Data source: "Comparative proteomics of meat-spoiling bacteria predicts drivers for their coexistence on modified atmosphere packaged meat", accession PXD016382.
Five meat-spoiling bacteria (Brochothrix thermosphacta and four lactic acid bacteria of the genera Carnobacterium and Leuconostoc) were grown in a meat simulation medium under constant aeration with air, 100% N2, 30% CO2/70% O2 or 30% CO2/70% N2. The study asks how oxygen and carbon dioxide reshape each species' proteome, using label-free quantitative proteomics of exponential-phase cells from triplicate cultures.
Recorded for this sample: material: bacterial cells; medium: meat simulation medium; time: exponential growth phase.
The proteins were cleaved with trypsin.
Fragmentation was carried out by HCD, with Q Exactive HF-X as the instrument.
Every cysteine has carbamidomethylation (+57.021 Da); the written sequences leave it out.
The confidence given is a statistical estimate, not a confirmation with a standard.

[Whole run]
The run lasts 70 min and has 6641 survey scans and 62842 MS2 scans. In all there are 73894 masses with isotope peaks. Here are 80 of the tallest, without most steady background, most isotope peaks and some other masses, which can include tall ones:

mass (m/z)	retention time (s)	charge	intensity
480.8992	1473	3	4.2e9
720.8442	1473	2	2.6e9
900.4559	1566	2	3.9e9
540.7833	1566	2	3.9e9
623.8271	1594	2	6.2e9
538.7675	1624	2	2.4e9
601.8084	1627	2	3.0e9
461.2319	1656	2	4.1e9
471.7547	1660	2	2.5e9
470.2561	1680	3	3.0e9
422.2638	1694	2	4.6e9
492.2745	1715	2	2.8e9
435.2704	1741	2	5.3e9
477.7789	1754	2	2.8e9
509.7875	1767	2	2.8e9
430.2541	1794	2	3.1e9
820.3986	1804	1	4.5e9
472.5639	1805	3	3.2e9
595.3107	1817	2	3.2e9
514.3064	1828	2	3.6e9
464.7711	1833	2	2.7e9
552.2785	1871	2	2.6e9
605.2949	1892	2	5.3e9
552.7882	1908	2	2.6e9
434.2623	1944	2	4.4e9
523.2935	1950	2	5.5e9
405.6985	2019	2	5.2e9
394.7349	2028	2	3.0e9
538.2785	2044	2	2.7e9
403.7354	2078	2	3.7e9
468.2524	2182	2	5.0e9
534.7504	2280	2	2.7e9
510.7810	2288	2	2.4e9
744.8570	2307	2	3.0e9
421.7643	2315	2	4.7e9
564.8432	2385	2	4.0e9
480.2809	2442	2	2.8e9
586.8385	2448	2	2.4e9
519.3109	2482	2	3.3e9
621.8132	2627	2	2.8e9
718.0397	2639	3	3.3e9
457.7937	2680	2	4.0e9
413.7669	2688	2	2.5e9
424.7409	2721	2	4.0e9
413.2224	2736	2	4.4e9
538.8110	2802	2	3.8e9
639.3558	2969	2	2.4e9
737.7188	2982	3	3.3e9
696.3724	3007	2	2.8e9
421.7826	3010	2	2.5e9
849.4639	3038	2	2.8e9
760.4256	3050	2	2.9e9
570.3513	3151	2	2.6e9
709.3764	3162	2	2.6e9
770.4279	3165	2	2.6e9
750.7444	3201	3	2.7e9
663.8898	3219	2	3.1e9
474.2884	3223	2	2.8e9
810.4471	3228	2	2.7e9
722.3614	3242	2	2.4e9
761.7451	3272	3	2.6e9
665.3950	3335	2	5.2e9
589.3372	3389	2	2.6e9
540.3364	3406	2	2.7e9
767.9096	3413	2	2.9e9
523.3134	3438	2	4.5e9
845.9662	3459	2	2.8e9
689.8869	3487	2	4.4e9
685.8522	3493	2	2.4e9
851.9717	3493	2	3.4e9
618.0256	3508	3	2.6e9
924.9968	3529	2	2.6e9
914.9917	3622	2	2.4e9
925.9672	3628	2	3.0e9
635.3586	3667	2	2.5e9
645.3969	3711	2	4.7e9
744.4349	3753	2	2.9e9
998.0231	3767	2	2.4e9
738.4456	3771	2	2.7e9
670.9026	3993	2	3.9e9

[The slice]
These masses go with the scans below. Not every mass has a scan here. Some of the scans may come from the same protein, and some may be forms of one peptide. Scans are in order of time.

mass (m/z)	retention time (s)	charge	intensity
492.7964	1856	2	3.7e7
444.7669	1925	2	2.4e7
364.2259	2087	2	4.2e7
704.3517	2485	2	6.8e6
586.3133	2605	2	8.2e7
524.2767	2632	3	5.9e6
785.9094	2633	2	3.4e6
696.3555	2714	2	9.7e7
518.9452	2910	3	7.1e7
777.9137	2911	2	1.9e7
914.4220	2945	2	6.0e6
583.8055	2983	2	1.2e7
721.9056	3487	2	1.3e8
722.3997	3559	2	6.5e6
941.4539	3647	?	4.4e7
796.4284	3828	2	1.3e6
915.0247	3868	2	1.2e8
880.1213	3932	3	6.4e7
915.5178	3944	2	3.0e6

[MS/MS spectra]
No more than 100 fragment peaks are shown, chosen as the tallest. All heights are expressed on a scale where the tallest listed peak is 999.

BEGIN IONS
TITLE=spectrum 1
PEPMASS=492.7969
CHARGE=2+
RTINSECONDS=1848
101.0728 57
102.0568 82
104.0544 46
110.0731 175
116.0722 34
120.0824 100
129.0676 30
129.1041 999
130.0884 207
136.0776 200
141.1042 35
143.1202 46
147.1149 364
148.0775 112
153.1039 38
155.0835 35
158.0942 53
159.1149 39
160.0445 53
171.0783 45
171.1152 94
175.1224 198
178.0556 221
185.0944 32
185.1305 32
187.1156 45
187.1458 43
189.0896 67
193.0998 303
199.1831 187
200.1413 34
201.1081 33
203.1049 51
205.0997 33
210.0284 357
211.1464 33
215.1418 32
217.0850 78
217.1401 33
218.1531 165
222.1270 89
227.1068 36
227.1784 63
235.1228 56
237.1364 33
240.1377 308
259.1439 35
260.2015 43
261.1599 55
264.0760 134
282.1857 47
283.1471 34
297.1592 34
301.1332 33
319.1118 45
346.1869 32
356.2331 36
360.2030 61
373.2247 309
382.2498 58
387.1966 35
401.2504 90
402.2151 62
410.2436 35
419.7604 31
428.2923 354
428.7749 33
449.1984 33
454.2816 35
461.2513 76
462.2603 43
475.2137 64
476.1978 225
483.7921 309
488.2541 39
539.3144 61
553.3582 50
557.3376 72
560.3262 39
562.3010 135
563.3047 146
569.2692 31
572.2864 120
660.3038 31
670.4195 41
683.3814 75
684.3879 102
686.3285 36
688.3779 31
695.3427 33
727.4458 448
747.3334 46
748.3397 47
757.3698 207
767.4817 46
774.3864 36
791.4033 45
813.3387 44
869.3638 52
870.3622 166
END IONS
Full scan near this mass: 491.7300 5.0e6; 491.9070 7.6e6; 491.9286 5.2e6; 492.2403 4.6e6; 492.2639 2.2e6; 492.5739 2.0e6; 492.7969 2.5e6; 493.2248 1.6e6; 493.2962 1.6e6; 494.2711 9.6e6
Sequence: EKGLEPLAK
Probability correct: 0.99
Lower-ranked matches: none found
Source protein: Tex family protein (RAK27_02240, A0AAW9K2F2)
Marked peaks: 102.0568 [a1]; 129.1041 [y1-H2O]; 130.0884 [y1-NH3]; 147.1149 [y1]; 200.1413 [y2-H2O]; 218.1531 [y2]; 240.1377 [b2-H2O]; 282.1857 [internal PLA]; 297.1592 [b3-H2O]; 410.2436 [b4-H2O]; 419.7604 [y8-NH3^2+]; 428.2923 [y4]; 483.7921 [precursor-H2O^2+]; 557.3376 [y5]; 670.4195 [y6]; 727.4458 [y7]

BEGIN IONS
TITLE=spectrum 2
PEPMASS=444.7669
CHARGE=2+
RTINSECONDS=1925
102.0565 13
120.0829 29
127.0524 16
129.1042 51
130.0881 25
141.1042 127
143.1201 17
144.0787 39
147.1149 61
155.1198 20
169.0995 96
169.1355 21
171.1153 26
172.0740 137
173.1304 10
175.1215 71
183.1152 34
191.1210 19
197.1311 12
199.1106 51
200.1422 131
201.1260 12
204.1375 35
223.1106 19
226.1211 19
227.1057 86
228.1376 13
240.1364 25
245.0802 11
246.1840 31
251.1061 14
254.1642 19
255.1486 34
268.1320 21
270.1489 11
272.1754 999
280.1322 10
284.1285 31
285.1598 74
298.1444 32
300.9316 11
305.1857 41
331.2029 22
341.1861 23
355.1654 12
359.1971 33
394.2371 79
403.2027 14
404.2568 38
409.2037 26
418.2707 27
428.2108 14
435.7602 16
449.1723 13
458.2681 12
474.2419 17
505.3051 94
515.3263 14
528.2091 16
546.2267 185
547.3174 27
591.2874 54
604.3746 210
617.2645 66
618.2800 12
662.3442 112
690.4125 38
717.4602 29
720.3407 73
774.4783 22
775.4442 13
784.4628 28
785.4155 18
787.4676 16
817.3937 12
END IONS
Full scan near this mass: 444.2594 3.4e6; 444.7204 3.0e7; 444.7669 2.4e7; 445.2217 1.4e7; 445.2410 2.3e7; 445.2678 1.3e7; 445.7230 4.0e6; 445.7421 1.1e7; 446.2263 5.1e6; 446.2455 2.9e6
Sequence: NGIVTSAVK
Probability correct: 0.99
Lower-ranked matches: none found
Source protein: Tex family protein (RAK27_02240, A0AAW9K2F2)
Marked peaks: 129.1042 [y1-H2O]; 130.0881 [y1-NH3]; 144.0787 [a2]; 147.1149 [y1]; 172.0740 [b2]; 246.1840 [y2]; 268.1320 [b3-NH3]; 285.1598 [b3]; 359.1971 [internal VTSA]; 404.2568 [y4]; 435.7602 [precursor-H2O^2+]; 505.3051 [y5]; 604.3746 [y6]; 717.4602 [y7]; 774.4783 [y8]

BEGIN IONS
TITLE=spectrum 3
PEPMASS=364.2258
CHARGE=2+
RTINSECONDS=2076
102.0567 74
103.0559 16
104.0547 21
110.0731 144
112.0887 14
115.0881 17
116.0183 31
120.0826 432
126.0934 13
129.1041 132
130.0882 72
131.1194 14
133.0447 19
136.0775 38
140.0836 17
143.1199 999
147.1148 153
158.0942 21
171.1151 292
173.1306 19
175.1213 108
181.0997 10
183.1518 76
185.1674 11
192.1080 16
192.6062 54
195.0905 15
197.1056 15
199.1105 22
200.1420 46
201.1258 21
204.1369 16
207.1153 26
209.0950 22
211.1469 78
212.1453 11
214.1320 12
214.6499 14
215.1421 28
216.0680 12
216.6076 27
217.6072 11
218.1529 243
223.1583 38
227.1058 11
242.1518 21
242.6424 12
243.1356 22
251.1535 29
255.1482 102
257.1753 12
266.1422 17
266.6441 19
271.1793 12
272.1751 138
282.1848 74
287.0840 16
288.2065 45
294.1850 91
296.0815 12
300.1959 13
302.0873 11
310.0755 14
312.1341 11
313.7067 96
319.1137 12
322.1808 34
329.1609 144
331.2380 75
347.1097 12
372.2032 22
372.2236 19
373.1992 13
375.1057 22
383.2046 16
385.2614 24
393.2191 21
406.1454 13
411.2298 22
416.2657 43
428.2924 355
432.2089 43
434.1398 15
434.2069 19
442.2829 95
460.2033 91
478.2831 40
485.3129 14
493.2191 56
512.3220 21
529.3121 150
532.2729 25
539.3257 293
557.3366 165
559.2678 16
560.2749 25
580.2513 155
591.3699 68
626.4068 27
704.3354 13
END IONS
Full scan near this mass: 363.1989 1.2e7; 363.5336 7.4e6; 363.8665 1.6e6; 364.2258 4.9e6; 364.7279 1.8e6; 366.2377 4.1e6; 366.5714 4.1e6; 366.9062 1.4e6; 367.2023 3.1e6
Against scan 1, this peptide measures about 257.14 Da lighter. Recurring here: scan 1's y1, y2, y4 and y5.
Sequence: GLEPLAK
Probability correct: 0.80
Lower-ranked matches: none found
Source protein: Tex family protein (RAK27_02240, A0AAW9K2F2), if the peptide is right
Marked peaks: 102.0567 [imm. E]; 129.1041 [y1-H2O]; 130.0882 [y1-NH3]; 143.1199 [a2]; 147.1148 [y1]; 171.1151 [b2]; 183.1518 [internal PL-CO]; 199.1105 [internal EP-CO]; 200.1420 [y2-H2O]; 201.1258 [y2-NH3]; 209.0950 [internal EP-H2O]; 211.1469 [internal PL]; 214.6499 [y4^2+]; 215.1421 [internal LE-CO]; 218.1529 [y2]; 227.1058 [internal EP]; 243.1356 [internal LE]; 282.1848 [internal PLA]; 331.2380 [y3]; 411.2298 [internal EPLA]; 428.2924 [y4]; 539.3257 [y5-H2O]; 557.3366 [y5]
Probable co-eluting peptide: GRDMVSGLPR (3+), giving 175.1213 [y1]; 214.1320 [b2]; 272.1751 [y2]; 329.1609 [b3]; 385.2614 [y3]; 442.2829 [y4]; 460.2033 [b4]

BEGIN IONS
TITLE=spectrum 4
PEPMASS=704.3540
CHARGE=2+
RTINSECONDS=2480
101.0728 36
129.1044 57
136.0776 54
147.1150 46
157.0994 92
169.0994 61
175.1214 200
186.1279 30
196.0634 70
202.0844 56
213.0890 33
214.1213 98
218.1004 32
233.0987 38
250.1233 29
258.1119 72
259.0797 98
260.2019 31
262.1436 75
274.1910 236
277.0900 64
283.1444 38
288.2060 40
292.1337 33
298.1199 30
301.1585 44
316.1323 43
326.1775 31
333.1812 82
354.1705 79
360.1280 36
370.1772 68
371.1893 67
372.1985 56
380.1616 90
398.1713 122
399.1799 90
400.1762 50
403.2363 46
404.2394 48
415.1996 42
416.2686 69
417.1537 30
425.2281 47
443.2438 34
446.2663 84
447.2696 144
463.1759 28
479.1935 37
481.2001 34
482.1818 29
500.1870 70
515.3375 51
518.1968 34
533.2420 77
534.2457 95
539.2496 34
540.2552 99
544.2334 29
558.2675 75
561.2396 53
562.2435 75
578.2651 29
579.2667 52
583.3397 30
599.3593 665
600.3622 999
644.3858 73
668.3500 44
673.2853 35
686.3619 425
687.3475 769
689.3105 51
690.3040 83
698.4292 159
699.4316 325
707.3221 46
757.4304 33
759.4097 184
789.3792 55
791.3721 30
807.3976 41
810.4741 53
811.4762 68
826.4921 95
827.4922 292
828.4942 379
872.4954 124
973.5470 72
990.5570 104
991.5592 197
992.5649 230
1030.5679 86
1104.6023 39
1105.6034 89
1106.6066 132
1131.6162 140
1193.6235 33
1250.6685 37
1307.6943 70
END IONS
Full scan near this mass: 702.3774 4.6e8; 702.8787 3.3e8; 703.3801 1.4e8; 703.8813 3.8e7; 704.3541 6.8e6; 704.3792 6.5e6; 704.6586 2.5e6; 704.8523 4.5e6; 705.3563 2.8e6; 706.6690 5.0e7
Sequence: EM(+15.99)TGTLDEVQIR
Probability correct: 0.90
Lower-ranked matches: none found
Source protein: Tex family protein (RAK27_02240, A0AAW9K2F2)
Marked peaks: 101.0728 [imm. Q]; 175.1214 [y1]; 213.0890 [b2-CH4SO]; 259.0797 [b2-H2O]; 277.0900 [b2]; 288.2060 [y2]; 360.1280 [b3-H2O]; 416.2686 [y3]; 417.1537 [b4-H2O]; 515.3375 [y4]; 518.1968 [b5-H2O]; 644.3858 [y5]; 759.4097 [y6]; 872.4954 [y7]; 973.5470 [y8]; 1030.5679 [y9]; 1131.6162 [y10]

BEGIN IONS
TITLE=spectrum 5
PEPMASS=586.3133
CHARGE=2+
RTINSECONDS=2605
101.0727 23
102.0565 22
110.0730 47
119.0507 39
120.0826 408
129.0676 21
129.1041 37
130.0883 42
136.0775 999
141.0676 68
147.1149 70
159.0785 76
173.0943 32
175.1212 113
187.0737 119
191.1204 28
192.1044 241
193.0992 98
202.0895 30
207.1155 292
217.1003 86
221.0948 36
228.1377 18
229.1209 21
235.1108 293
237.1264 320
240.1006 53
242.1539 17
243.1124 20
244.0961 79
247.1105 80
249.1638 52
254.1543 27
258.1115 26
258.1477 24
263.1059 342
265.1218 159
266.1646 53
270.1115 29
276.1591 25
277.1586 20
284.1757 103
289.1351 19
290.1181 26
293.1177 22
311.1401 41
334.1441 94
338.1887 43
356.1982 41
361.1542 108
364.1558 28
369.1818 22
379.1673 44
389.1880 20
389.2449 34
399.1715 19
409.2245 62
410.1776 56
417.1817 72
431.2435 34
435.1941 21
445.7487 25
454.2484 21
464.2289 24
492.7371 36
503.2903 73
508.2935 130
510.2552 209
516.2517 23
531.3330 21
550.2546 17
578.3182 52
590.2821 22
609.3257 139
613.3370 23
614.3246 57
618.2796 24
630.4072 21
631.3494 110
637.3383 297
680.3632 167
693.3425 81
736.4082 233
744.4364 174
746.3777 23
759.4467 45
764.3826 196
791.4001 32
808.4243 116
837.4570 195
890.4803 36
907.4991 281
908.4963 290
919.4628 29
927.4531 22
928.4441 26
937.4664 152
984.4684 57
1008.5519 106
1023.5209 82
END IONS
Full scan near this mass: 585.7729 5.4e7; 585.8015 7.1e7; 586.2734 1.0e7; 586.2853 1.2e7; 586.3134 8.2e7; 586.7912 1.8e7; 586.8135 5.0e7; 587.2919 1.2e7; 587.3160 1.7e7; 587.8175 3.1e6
Sequence: YTYLQNLEK
Probability correct: 0.99
Lower-ranked matches: none found
Source protein: Tex family protein (RAK27_02240, A0AAW9K2F2)
Marked peaks: 101.0727 [imm. Q]; 102.0565 [imm. E]; 129.1041 [y1-H2O]; 130.0883 [y1-NH3]; 136.0775 [imm. Y]; 147.1149 [y1]; 237.1264 [a2]; 247.1105 [b2-H2O]; 258.1477 [y2-H2O]; 265.1218 [b2]; 276.1591 [y2]; 356.1982 [internal LQN]; 389.2449 [y3]; 410.1776 [b3-H2O]; 503.2903 [y4]; 613.3370 [y5-H2O]; 614.3246 [y5-NH3]; 631.3494 [y5]; 744.4364 [y6]; 890.4803 [y7-NH3]; 907.4991 [y7]; 1008.5519 [y8]
Probable co-eluting peptide: FDATVEVAYR (2+), giving 175.1212 [y1]; 263.1059 [b2]; 334.1441 [b3]; 338.1887 [y2]; 409.2245 [y3]; 435.1941 [b4]; 508.2935 [y4]; 637.3383 [y5]; 736.4082 [y6]; 837.4570 [y7]; 908.4963 [y8]; 1023.5209 [y9]

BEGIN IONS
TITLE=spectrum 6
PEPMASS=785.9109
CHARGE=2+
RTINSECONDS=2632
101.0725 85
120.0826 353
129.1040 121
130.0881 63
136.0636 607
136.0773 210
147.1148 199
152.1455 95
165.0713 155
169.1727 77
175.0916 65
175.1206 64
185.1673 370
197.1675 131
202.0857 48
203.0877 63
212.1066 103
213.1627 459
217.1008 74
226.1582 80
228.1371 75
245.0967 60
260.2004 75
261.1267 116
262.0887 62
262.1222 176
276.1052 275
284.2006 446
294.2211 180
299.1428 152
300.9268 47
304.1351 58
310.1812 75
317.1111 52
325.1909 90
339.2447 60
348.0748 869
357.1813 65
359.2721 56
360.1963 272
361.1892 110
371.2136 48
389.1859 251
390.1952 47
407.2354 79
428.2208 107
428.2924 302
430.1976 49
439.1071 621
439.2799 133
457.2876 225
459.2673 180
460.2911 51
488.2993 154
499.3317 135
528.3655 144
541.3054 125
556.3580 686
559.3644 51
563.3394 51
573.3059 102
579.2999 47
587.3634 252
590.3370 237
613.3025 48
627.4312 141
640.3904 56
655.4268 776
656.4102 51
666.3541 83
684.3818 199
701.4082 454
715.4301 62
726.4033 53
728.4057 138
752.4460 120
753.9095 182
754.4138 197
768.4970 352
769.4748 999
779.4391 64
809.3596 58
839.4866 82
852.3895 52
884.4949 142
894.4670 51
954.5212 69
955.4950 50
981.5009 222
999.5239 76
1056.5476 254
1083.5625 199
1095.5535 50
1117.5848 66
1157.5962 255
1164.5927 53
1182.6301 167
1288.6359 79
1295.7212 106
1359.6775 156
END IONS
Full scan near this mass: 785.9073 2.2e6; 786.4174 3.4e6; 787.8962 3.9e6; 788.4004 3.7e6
Sequence: M(+15.99)QLVEDLYRPYK
Probability correct: 0.90
Lower-ranked matches: none found
Source protein: Tex family protein (RAK27_02240, A0AAW9K2F2)
Marked peaks: 101.0725 [imm. Q]; 129.1040 [y1-H2O]; 130.0881 [y1-NH3]; 136.0773 [imm. Y]; 147.1148 [y1]; 212.1066 [b2-CH4SO]; 276.1052 [b2]; 310.1812 [y2]; 325.1909 [b3-CH4SO]; 389.1859 [b3]; 407.2354 [y3]; 563.3394 [y4]; 726.4033 [y5]; 753.9095 [precursor-CH4SO^2+]; 754.4138 [precursor-CH4SO^2+ iso1]; 839.4866 [y6]; 954.5212 [y7]; 1083.5625 [y8]; 1164.5927 [b9]; 1182.6301 [y9]; 1295.7212 [y10]
Probable co-eluting peptide: IVAMTGDGVNDAPALK (2+), giving 213.1627 [b2]; 260.2004 [y2]; 284.2006 [b3]; 428.2924 [y4]; 499.3317 [y5]; 728.4057 [y7]; 884.4949 [y9]; 999.5239 [y10]; 1056.5476 [y11]; 1157.5962 [y12]; 1288.6359 [y13]; 1359.6775 [y14]

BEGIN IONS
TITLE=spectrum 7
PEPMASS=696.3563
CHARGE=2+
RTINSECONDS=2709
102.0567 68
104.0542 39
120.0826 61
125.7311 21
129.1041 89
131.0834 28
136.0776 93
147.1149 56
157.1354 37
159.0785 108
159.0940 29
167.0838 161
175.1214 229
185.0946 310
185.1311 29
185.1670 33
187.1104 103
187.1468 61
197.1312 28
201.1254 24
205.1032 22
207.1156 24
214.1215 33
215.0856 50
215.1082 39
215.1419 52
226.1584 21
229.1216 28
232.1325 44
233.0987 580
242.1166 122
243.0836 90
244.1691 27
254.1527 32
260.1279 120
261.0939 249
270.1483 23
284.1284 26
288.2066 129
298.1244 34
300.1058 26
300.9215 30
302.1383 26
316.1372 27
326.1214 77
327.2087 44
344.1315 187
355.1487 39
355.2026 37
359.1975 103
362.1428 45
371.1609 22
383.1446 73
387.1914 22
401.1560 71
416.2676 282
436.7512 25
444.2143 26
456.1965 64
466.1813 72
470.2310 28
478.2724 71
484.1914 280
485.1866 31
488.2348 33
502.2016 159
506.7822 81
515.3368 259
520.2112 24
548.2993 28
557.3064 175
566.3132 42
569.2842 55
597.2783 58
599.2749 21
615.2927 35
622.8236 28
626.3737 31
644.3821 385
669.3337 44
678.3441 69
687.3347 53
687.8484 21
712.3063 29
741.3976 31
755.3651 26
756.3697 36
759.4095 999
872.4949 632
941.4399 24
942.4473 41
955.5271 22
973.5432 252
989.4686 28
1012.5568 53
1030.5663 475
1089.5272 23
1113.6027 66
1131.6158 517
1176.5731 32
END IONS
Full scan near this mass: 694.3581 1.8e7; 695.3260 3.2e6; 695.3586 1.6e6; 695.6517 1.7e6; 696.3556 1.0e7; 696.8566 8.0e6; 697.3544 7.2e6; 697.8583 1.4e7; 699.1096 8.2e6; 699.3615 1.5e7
Compared with scan 4, this peptide measures about 16.00 Da lighter. Shared peaks include scan 4's y3, y4, y5, y6, y7, y8, y9 and y10. Shifted by that mass: scan 4's b2 to 261.0939.
Sequence: EMTGTLDEVQIR
Probability correct: 0.99
Lower-ranked matches: none found
Source protein: Tex family protein (RAK27_02240, A0AAW9K2F2)
Marked peaks: 102.0567 [a1]; 104.0542 [imm. M]; 131.0834 [internal TG-CO]; 159.0785 [internal TG]; 175.1214 [y1]; 187.1468 [internal TL-CO]; 197.1312 [internal TL-H2O]; 201.1254 [internal LD-CO]; 215.1419 [internal TL]; 229.1216 [internal LD]; 233.0987 [a2]; 242.1166 [internal TGT-H2O]; 243.0836 [b2-H2O]; 260.1279 [internal TGT]; 261.0939 [b2]; 288.2066 [y2]; 344.1315 [b3-H2O]; 362.1428 [b3]; 387.1914 [internal GTLD]; 401.1560 [b4-H2O]; 416.2676 [y3]; 436.7512 [y7^2+]; 478.2724 [y8-H2O^2+]; 502.2016 [b5-H2O]; 506.7822 [y9-H2O^2+]; 515.3368 [y4]; 520.2112 [b5]; 557.3064 [y10-H2O^2+]; 566.3132 [y10^2+]; 615.2927 [b6-H2O]; 622.8236 [y11-H2O^2+]; 626.3737 [y5-H2O]; 644.3821 [y5]; 741.3976 [y6-H2O]; 759.4095 [y6]; 872.4949 [y7]; 955.5271 [y8-H2O]; 973.5432 [y8]; 1012.5568 [y9-H2O]; 1030.5663 [y9]; 1113.6027 [y10-H2O]; 1131.6158 [y10]

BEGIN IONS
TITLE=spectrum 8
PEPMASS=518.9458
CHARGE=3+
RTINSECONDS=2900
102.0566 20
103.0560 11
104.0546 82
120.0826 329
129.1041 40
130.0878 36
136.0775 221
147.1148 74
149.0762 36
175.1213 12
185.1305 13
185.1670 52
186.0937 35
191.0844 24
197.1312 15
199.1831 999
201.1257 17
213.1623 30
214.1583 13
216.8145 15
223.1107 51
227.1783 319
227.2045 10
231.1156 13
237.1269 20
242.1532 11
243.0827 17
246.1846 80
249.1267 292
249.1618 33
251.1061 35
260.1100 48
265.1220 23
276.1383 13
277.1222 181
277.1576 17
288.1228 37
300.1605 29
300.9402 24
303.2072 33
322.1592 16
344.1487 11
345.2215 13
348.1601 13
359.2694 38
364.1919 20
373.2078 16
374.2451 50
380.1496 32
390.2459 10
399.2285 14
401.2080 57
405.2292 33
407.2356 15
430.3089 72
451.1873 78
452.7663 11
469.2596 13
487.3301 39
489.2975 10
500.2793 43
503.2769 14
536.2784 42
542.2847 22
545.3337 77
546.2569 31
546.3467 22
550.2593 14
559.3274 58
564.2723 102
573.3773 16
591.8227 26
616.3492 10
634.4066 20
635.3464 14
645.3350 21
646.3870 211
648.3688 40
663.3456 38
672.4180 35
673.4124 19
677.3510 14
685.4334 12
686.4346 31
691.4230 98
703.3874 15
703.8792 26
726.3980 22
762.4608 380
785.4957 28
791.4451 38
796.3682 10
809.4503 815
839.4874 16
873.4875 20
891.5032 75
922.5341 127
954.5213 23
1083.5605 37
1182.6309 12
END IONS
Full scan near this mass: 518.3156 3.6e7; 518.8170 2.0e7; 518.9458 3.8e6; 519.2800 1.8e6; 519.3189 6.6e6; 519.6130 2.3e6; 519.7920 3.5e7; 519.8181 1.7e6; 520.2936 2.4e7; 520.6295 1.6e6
Against scan 6, this peptide measures about 15.99 Da lighter. Shared peaks include scan 6's y1, y3, y5, y6, y7, y8 and y9. Moved by the same mass: that scan's b2 to 260.1100.
Sequence: MQLVEDLYRPYK
Probability correct: 0.90
Lower-ranked matches: none found
Source protein: Tex family protein (RAK27_02240, A0AAW9K2F2)
Marked peaks: 102.0566 [imm. E]; 104.0546 [imm. M]; 129.1041 [y1-H2O]; 130.0878 [y1-NH3]; 136.0775 [imm. Y]; 147.1148 [y1]; 243.0827 [b2-NH3]; 260.1100 [b2]; 407.2356 [y3]; 542.2847 [y8^2+]; 591.8227 [y9^2+]; 648.3688 [y10^2+]; 703.3874 [y11-H2O^2+]; 703.8792 [y11-NH3^2+]; 726.3980 [y5]; 839.4874 [y6]; 954.5213 [y7]; 1083.5605 [y8]; 1182.6309 [y9]
Probable co-eluting peptide: LLYTDALVK (2+), giving 227.1783 [b2]; 246.1846 [y2]; 359.2694 [y3]; 390.2459 [b3]; 430.3089 [y4]; 545.3337 [y5]; 646.3870 [y6]; 809.4503 [y7]; 922.5341 [y8]

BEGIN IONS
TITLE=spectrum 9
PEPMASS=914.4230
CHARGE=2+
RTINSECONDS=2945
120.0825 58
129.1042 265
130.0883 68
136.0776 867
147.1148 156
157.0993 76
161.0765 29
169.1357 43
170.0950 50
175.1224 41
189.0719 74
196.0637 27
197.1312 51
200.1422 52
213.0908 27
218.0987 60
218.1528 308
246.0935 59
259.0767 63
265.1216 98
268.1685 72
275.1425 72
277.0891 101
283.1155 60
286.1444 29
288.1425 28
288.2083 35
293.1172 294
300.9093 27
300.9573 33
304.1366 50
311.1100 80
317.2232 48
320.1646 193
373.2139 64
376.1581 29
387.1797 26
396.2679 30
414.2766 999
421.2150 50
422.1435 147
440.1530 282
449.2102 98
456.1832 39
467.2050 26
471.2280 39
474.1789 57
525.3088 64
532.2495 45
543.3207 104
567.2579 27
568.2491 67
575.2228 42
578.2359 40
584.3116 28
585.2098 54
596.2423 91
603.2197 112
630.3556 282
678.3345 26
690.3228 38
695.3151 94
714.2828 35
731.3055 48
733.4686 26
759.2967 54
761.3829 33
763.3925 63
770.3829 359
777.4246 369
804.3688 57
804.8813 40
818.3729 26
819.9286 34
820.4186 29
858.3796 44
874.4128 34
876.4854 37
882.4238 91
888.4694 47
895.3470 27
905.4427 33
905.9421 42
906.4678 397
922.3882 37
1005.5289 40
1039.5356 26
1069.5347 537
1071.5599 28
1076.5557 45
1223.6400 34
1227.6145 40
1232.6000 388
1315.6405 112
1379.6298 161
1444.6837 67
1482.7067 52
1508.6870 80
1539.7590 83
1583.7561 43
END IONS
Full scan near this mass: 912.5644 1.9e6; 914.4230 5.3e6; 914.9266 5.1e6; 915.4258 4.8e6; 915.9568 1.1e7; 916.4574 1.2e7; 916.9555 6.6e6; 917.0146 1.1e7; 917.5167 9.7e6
Sequence: GVYEM(+15.99)YYEFSEPVAK
Probability correct: 0.99
Lower-ranked matches: none found
Source protein: Tex family protein (RAK27_02240, A0AAW9K2F2)
Marked peaks: 120.0825 [imm. F]; 129.1042 [a2]; 130.0883 [y1-NH3]; 136.0776 [imm. Y]; 147.1148 [y1]; 157.0993 [b2]; 169.1357 [internal PV-CO]; 197.1312 [internal PV]; 200.1422 [y2-H2O]; 218.1528 [y2]; 259.0767 [internal EM(+15.99)-H2O]; 265.1216 [internal YE-CO]; 268.1685 [internal PVA]; 277.0891 [internal EM(+15.99)]; 283.1155 [internal M(+15.99)Y-CO]; 293.1172 [internal YE]; 311.1100 [internal M(+15.99)Y]; 317.2232 [y3]; 320.1646 [b3]; 396.2679 [y4-H2O]; 414.2766 [y4]; 421.2150 [a4]; 422.1435 [internal YEM(+15.99)-H2O]; 440.1530 [internal YEM(+15.99)]; 449.2102 [b4]; 456.1832 [internal YYE]; 474.1789 [internal M(+15.99)YY]; 525.3088 [y5-H2O]; 532.2495 [b5-CH4SO]; 543.3207 [y5]; 568.2491 [a5]; 578.2359 [b5-H2O]; 596.2423 [b5]; 603.2197 [internal YEM(+15.99)Y]; 630.3556 [y6]; 690.3228 [y11^2+]; 695.3151 [b6-CH4SO]; 777.4246 [y7]; 858.3796 [b7-CH4SO]; 882.4238 [precursor-CH4SO^2+]; 906.4678 [y8]; 1069.5347 [y9]; 1232.6000 [y10]; 1315.6405 [y11-CH4SO]; 1379.6298 [y11]; 1444.6837 [y12-CH4SO]; 1508.6870 [y12]

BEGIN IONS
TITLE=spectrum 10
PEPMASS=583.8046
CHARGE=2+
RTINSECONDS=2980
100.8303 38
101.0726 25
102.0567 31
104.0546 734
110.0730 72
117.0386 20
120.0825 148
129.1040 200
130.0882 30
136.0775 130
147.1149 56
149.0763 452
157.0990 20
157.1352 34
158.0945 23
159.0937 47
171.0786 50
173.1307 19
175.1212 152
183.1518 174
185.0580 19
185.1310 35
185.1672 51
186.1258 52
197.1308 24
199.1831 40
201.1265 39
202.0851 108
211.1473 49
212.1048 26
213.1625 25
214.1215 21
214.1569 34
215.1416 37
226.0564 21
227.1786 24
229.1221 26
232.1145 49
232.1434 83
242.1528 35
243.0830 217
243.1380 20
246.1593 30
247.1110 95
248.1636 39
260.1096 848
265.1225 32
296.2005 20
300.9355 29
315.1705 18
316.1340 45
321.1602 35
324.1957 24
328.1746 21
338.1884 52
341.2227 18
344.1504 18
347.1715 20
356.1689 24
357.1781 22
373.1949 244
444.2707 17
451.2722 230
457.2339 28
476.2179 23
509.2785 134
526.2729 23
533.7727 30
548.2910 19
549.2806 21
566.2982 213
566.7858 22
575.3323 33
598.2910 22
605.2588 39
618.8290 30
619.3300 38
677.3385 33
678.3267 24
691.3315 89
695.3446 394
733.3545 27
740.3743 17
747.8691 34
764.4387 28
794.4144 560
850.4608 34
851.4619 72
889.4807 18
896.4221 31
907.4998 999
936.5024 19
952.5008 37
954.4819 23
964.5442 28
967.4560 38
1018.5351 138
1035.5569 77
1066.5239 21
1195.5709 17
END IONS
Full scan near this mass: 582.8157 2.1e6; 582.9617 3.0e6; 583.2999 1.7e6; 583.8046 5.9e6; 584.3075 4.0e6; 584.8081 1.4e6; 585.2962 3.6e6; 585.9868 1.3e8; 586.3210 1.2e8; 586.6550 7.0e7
Against scan 8, the neutral mass is about 388.22 Da lighter. Shared peaks include that scan's b2. Shifted by that mass: scan 8's y6 to 451.2722 (y3 here), y7 to 566.2982 (y4 here), y8 to 695.3446 (y5 here), y9 to 794.4144 (y6 here).
Sequence: MQLVEDLYR
Probability correct: 0.99
Lower-ranked matches: none found
Source protein: Tex family protein (RAK27_02240, A0AAW9K2F2)
Marked peaks: 101.0726 [imm. Q]; 102.0567 [imm. E]; 104.0546 [imm. M]; 136.0775 [imm. Y]; 158.0945 [y1-NH3]; 175.1212 [y1]; 185.1672 [internal LV-CO]; 201.1265 [internal VE-CO]; 213.1625 [internal LV]; 214.1569 [internal QL-CO]; 229.1221 [internal VE]; 232.1145 [a2]; 242.1528 [internal QL]; 243.0830 [b2-NH3]; 260.1096 [b2]; 321.1602 [y2-NH3]; 338.1884 [y2]; 341.2227 [internal QLV]; 344.1504 [internal VED]; 356.1689 [b3-NH3]; 373.1949 [b3]; 451.2722 [y3]; 457.2339 [internal LVED]; 509.2785 [y8-H2O^2+]; 548.2910 [y4-H2O]; 566.2982 [y4]; 677.3385 [y5-H2O]; 695.3446 [y5]; 794.4144 [y6]; 889.4807 [y7-H2O]; 907.4998 [y7]; 1018.5351 [y8-NH3]; 1035.5569 [y8]

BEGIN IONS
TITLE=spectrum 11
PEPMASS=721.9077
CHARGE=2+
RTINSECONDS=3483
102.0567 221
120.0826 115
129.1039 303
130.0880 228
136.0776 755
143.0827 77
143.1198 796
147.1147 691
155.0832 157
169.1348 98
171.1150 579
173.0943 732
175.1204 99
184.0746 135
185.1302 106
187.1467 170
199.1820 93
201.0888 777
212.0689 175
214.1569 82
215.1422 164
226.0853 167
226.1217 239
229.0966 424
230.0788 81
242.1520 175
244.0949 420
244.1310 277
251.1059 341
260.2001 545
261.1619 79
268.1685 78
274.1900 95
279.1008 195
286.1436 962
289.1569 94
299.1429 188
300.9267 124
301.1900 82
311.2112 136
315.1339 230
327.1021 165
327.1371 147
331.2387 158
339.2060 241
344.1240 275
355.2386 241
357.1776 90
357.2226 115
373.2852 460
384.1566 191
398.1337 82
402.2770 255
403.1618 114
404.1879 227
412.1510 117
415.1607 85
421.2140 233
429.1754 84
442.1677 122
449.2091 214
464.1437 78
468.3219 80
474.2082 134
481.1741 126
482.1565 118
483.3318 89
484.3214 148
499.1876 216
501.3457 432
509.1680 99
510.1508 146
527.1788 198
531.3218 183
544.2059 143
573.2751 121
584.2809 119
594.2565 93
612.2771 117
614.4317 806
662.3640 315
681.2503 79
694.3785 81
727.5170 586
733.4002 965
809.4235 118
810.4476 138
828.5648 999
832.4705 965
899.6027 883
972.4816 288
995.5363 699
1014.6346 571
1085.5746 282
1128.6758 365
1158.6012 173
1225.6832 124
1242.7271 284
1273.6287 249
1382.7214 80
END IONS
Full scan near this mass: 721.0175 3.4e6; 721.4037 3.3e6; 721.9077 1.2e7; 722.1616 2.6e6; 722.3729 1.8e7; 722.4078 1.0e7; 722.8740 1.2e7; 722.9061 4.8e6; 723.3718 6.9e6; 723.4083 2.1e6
Sequence: AENNDATILQLLK
Probability correct: 0.99
Lower-ranked matches: none found
Source protein: Tex family protein (RAK27_02240, A0AAW9K2F2)
Marked peaks: 102.0567 [imm. E]; 129.1039 [y1-H2O]; 130.0880 [y1-NH3]; 147.1147 [y1]; 173.0943 [a2]; 201.0888 [b2]; 260.2001 [y2]; 315.1339 [b3]; 344.1240 [internal NND]; 355.2386 [internal ILQ]; 373.2852 [y3]; 412.1510 [b4-NH3]; 415.1607 [internal NNDA]; 429.1754 [b4]; 468.3219 [internal ILQL]; 483.3318 [y4-H2O]; 484.3214 [y4-NH3]; 501.3457 [y4]; 527.1788 [b5-NH3]; 544.2059 [b5]; 614.4317 [y5]; 727.5170 [y6]; 828.5648 [y7]; 899.6027 [y8]; 1014.6346 [y9]; 1128.6758 [y10]; 1225.6832 [y11-NH3]; 1242.7271 [y11]
Probable co-eluting peptide: GLDYYVAMEAALK (2+), giving 171.1150 [b2]; 286.1436 [b3]; 331.2387 [y3]; 402.2770 [y4]; 449.2091 [b4]; 531.3218 [y5]; 612.2771 [b5]; 662.3640 [y6]; 733.4002 [y7]; 832.4705 [y8]; 995.5363 [y9]; 1158.6012 [y10]; 1273.6287 [y11]

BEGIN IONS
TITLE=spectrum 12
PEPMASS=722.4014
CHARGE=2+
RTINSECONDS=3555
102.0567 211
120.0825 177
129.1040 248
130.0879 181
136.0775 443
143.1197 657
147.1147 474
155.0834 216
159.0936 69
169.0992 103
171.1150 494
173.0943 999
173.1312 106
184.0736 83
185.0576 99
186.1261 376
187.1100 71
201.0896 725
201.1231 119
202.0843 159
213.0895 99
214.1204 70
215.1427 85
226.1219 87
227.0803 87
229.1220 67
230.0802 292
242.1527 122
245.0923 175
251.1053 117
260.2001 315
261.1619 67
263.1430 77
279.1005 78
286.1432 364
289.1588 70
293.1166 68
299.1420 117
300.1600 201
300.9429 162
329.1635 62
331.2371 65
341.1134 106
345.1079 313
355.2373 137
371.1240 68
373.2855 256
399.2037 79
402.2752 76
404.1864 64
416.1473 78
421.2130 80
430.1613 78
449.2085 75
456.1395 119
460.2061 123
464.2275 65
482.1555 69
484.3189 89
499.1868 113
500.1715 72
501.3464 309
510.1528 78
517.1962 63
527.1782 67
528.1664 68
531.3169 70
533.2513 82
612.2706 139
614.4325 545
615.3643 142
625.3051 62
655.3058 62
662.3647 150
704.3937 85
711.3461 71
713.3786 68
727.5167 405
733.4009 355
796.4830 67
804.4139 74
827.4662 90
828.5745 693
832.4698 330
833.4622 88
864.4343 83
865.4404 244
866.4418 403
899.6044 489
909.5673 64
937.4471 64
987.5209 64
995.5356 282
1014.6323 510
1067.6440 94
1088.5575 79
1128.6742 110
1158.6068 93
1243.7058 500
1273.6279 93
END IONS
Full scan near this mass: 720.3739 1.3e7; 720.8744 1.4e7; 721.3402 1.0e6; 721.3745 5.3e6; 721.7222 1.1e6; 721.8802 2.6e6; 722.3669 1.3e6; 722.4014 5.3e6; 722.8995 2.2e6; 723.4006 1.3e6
Compared with scan 11, the neutral mass is about 0.99 Da heavier. The peaks in common include that scan's y2, y3, y4, y5, y6, y8, y9 and y10. Moved by the same mass: scan 11's b4 to 430.1613, y11 to 1243.7058.
Sequence: AEN(+0.98)NDATILQLLK
Probability correct: 0.85
Lower-ranked matches: AENN(+0.98)DATILQLLK (confidence 0.15)
Same sequence; the site is what is uncertain.
Source protein: Tex family protein (RAK27_02240, A0AAW9K2F2)
Marked peaks (top candidate): 102.0567 [imm. E]; 129.1040 [y1-H2O]; 130.0879 [y1-NH3]; 147.1147 [y1]; 173.0943 [a2]; 201.0896 [b2]; 260.2001 [y2]; 345.1079 [internal N(+0.98)ND]; 355.2373 [internal ILQ]; 373.2855 [y3]; 416.1473 [internal N(+0.98)NDA]; 430.1613 [b4]; 484.3189 [y4-NH3]; 501.3464 [y4]; 527.1782 [b5-H2O]; 528.1664 [b5-NH3]; 614.4325 [y5]; 727.5167 [y6]; 899.6044 [y8]; 1014.6323 [y9]; 1128.6742 [y10]; 1243.7058 [y11]

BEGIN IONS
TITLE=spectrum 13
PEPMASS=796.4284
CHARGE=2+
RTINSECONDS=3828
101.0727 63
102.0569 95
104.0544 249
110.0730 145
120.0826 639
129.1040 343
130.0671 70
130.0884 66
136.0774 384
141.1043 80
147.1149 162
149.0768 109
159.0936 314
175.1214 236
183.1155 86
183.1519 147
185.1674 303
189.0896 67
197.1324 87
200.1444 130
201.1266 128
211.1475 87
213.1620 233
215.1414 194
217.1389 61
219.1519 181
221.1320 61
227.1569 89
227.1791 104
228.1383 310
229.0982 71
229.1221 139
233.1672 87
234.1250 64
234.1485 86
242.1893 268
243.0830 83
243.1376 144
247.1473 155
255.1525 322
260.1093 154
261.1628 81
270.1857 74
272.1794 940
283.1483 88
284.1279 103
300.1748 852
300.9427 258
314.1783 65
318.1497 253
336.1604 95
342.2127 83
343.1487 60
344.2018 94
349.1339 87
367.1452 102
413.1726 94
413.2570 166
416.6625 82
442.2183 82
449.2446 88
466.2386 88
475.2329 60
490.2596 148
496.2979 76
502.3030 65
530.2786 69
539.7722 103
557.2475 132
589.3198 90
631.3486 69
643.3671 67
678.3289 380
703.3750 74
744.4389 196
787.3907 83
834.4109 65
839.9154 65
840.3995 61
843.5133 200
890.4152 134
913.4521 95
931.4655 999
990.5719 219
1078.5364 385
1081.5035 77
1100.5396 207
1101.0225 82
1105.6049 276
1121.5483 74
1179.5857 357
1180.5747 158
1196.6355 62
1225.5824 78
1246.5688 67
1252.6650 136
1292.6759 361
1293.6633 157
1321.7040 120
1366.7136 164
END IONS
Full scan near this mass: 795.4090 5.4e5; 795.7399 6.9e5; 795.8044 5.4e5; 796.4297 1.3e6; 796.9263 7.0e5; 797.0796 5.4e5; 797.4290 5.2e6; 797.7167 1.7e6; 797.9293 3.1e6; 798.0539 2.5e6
Sequence: WLLTFPMNVDVEK
Probability correct: 0.90
Lower-ranked matches: none found
Source protein: Tex family protein (RAK27_02240, A0AAW9K2F2)
Marked peaks: 102.0569 [imm. E]; 104.0544 [imm. M]; 120.0826 [imm. F]; 129.1040 [y1-H2O]; 130.0884 [y1-NH3]; 147.1149 [y1]; 159.0936 [imm. W]; 272.1794 [a2]; 300.1748 [b2]; 343.1487 [internal PMN]; 413.2570 [b3]; 442.2183 [internal PMNV]; 466.2386 [y8^2+]; 490.2596 [y4]; 496.2979 [b4-H2O]; 539.7722 [y9^2+]; 557.2475 [internal PMNVD]; 589.3198 [y5]; 643.3671 [b5-H2O]; 703.3750 [y6]; 834.4109 [y7]; 913.4521 [y8-H2O]; 931.4655 [y8]; 1078.5364 [y9]; 1179.5857 [y10]; 1292.6759 [y11]
Probable co-eluting peptide: LNNFDFVLEEVVR (2+), giving 175.1214 [y1]; 228.1383 [b2]; 502.3030 [y4]; 631.3486 [y5]; 744.4389 [y6]; 990.5719 [y8]; 1105.6049 [y9]; 1252.6650 [y10]; 1366.7136 [y11]

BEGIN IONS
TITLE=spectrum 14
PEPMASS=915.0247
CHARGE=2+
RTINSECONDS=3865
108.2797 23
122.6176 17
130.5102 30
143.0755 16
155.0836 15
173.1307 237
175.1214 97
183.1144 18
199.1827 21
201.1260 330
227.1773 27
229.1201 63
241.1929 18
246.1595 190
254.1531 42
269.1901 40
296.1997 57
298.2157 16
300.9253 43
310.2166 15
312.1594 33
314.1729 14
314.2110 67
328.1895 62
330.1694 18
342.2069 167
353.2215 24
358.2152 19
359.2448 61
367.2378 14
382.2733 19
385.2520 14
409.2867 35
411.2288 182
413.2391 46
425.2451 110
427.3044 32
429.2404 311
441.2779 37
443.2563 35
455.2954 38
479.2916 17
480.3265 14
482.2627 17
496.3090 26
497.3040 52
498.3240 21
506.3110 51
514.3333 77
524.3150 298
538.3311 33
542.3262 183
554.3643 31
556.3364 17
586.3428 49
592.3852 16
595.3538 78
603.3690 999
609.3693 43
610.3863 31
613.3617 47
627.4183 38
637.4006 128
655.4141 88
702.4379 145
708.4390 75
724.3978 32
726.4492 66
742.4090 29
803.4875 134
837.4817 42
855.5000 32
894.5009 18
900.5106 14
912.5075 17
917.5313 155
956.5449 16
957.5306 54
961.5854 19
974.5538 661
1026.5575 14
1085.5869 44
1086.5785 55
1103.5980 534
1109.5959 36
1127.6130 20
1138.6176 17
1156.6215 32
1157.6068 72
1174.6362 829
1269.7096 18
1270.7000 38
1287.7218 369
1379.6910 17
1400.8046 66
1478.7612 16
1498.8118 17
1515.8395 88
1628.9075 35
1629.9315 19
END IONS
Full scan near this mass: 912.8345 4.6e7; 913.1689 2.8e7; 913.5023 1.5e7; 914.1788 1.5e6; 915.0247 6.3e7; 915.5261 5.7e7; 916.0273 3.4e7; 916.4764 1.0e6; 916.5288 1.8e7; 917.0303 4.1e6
Sequence: TVLDLLAEGNTVPFIAR
Probability correct: 0.99
Lower-ranked matches: none found
Source protein: Tex family protein (RAK27_02240, A0AAW9K2F2)
Marked peaks: 173.1307 [a2]; 175.1214 [y1]; 183.1144 [b2-H2O]; 199.1827 [internal LL-CO]; 201.1260 [b2]; 227.1773 [internal LL]; 229.1201 [internal LD]; 246.1595 [y2]; 296.1997 [b3-H2O]; 298.2157 [internal LLA]; 314.1729 [internal LAE]; 314.2110 [b3]; 328.1895 [internal VLD]; 342.2069 [internal LDL]; 358.2152 [internal PFI]; 359.2448 [y3]; 411.2288 [b4-H2O]; 429.2404 [b4]; 441.2779 [internal VLDL]; 455.2954 [internal LDLL]; 506.3110 [y4]; 514.3333 [a5]; 524.3150 [b5-H2O]; 542.3262 [b5]; 586.3428 [y5-NH3]; 603.3690 [y5]; 627.4183 [a6]; 637.4006 [b6-H2O]; 655.4141 [b6]; 702.4379 [y6]; 708.4390 [b7-H2O]; 726.4492 [b7]; 803.4875 [y7]; 837.4817 [b8-H2O]; 855.5000 [b8]; 894.5009 [b9-H2O]; 900.5106 [y8-NH3]; 912.5075 [b9]; 917.5313 [y8]; 956.5449 [y9-H2O]; 957.5306 [y9-NH3]; 974.5538 [y9]; 1026.5575 [b10]; 1085.5869 [y10-H2O]; 1086.5785 [y10-NH3]; 1103.5980 [y10]; 1109.5959 [b11-H2O]; 1127.6130 [b11]; 1156.6215 [y11-H2O]; 1157.6068 [y11-NH3]; 1174.6362 [y11]; 1269.7096 [y12-H2O]; 1270.7000 [y12-NH3]; 1287.7218 [y12]; 1400.8046 [y13]; 1498.8118 [y14-NH3]; 1515.8395 [y14]; 1628.9075 [y15]

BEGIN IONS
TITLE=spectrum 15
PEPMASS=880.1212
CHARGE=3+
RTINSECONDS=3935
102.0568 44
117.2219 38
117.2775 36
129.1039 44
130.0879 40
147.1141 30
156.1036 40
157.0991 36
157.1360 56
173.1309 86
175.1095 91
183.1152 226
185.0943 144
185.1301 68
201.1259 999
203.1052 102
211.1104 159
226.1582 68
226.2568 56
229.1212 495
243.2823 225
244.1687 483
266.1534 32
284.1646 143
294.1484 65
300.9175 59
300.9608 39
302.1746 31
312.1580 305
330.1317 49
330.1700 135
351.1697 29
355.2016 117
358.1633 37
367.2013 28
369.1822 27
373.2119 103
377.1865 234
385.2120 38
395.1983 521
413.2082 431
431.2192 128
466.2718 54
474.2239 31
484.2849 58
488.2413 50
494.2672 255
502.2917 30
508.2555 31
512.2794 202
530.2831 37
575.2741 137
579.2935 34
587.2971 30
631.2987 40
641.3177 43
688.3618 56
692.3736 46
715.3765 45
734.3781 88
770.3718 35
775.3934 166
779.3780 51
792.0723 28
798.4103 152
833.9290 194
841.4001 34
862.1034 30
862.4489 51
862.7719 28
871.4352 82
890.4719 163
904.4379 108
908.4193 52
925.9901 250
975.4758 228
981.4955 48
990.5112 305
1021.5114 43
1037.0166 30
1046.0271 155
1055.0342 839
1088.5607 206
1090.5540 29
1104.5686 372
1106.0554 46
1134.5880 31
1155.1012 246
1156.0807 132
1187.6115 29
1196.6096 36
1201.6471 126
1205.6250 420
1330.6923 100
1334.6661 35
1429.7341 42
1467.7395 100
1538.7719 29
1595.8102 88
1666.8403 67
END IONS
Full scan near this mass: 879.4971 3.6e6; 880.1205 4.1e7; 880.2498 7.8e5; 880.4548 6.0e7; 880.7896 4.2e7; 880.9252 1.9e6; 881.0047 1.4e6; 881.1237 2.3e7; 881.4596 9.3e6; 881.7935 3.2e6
Sequence: EVTTVEEALAGAHEILAESISDEPK
Probability correct: 0.99
Lower-ranked matches: none found
Source protein: Tex family protein (RAK27_02240, A0AAW9K2F2)
Marked peaks: 102.0568 [a1]; 129.1039 [y1-H2O]; 130.0879 [y1-NH3]; 147.1141 [y1]; 157.1360 [internal AL-CO]; 175.1095 [internal TT-CO]; 185.0943 [internal TT-H2O]; 185.1301 [internal AL]; 201.1259 [a2]; 203.1052 [internal TT]; 211.1104 [b2-H2O]; 226.1582 [y2-H2O]; 229.1212 [b2]; 244.1687 [y2]; 302.1746 [a3]; 312.1580 [b3-H2O]; 330.1317 [internal EEA]; 330.1700 [b3]; 355.2016 [y3-H2O]; 358.1633 [internal VEE]; 373.2119 [y3]; 385.2120 [internal EALA]; 413.2082 [b4-H2O]; 431.2192 [b4]; 488.2413 [y4]; 502.2917 [a5]; 512.2794 [b5-H2O]; 530.2831 [b5]; 575.2741 [y5]; 641.3177 [b6-H2O]; 688.3618 [y6]; 734.3781 [y13^2+]; 770.3718 [b7-H2O]; 775.3934 [y7]; 798.4103 [y15^2+]; 833.9290 [y16^2+]; 841.4001 [b8-H2O]; 890.4719 [y17^2+]; 904.4379 [y8]; 925.9901 [y18^2+]; 975.4758 [y9]; 990.5112 [y19^2+]; 1046.0271 [y20-H2O^2+]; 1055.0342 [y20^2+]; 1088.5607 [y10]; 1104.5686 [y21^2+]; 1155.1012 [y22^2+]; 1196.6096 [y23-H2O^2+]; 1201.6471 [y11]; 1205.6250 [y23^2+]; 1330.6923 [y12]; 1467.7395 [y13]; 1595.8102 [y15]; 1666.8403 [y16]

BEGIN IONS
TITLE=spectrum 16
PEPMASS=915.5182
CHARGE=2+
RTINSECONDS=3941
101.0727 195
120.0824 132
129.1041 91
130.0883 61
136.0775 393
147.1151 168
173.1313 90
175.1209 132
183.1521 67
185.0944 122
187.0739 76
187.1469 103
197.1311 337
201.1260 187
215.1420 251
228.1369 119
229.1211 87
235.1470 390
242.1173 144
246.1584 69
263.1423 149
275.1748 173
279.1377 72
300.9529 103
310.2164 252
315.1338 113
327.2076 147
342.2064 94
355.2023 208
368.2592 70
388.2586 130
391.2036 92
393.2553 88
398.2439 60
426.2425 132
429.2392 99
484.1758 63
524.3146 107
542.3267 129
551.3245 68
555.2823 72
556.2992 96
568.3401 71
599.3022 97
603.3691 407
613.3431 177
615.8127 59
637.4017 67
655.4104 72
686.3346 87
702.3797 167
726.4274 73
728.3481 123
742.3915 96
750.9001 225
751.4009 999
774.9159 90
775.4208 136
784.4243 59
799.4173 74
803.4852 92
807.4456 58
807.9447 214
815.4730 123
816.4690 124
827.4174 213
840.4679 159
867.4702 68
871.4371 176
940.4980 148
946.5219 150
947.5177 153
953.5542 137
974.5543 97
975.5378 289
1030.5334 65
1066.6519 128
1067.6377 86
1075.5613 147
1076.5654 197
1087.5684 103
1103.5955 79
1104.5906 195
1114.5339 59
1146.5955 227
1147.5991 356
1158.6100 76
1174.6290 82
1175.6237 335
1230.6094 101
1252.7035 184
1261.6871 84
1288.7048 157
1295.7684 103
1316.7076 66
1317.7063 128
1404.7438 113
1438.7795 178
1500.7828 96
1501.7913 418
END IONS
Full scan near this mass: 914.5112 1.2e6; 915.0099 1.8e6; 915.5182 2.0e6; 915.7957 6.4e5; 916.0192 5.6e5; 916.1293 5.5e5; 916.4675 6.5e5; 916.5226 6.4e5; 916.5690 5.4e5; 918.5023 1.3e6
Relative to scan 14, this peptide measures about 0.99 Da heavier. Shared peaks include that scan's b2, b4, b5, b6, y1, y2, y5 and y7. Moved by the same mass: scan 14's y9 to 975.5378, y10 to 1104.5906, y11 to 1175.6237, y12 to 1288.7048.
Sequence: TVLDLLAEGN(+0.98)TVPFIAR
Probability correct: 0.95
Lower-ranked matches: none found
Source protein: Tex family protein (RAK27_02240, A0AAW9K2F2)
Marked peaks: 120.0824 [imm. F]; 173.1313 [a2]; 175.1209 [y1]; 201.1260 [b2]; 246.1584 [y2]; 429.2392 [b4]; 524.3146 [b5-H2O]; 542.3267 [b5]; 603.3691 [y5]; 637.4017 [b6-H2O]; 655.4104 [b6]; 803.4852 [y7]; 975.5378 [y9]; 1104.5906 [y10]; 1175.6237 [y11]; 1288.7048 [y12]

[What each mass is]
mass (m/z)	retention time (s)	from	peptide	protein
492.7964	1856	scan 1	EKGLEPLAK	Tex family protein (A0AAW9K2F2)
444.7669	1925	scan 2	NGIVTSAVK	Tex family protein (A0AAW9K2F2)
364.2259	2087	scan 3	GLEPLAK (uncertain)	Tex family protein (A0AAW9K2F2), if the peptide is right
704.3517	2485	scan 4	EM(+15.99)TGTLDEVQIR	Tex family protein (A0AAW9K2F2)
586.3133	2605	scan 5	YTYLQNLEK	Tex family protein (A0AAW9K2F2)
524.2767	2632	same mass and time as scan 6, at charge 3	M(+15.99)QLVEDLYRPYK	Tex family protein (A0AAW9K2F2)
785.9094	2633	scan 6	M(+15.99)QLVEDLYRPYK	Tex family protein (A0AAW9K2F2)
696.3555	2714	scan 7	EMTGTLDEVQIR	Tex family protein (A0AAW9K2F2)
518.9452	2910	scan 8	MQLVEDLYRPYK	Tex family protein (A0AAW9K2F2)
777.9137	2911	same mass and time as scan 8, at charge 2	MQLVEDLYRPYK	Tex family protein (A0AAW9K2F2)
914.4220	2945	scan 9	GVYEM(+15.99)YYEFSEPVAK	Tex family protein (A0AAW9K2F2)
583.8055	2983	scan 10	MQLVEDLYR	Tex family protein (A0AAW9K2F2)
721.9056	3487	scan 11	AENNDATILQLLK	Tex family protein (A0AAW9K2F2)
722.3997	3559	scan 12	AEN(+0.98)NDATILQLLK (site uncertain)	Tex family protein (A0AAW9K2F2)
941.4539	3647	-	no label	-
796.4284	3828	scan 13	WLLTFPMNVDVEK	Tex family protein (A0AAW9K2F2)
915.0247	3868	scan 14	TVLDLLAEGNTVPFIAR	Tex family protein (A0AAW9K2F2)
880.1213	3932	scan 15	EVTTVEEALAGAHEILAESISDEPK	Tex family protein (A0AAW9K2F2)
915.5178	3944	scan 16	TVLDLLAEGN(+0.98)TVPFIAR	Tex family protein (A0AAW9K2F2)

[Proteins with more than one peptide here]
- Scans 1, 2, 4, 5, 6, 7, 8, 9, 10, 11, 12, 13, 14, 15 and 16: 11 peptides of Tex family protein (RAK27_02240, A0AAW9K2F2). These scans cover residues 2-14, 27-43, 47-58, 64-72, 101-112, 124-145, 156-180, 192-200 and 208-222 of its 727 residues. Scan 3 may belong here too.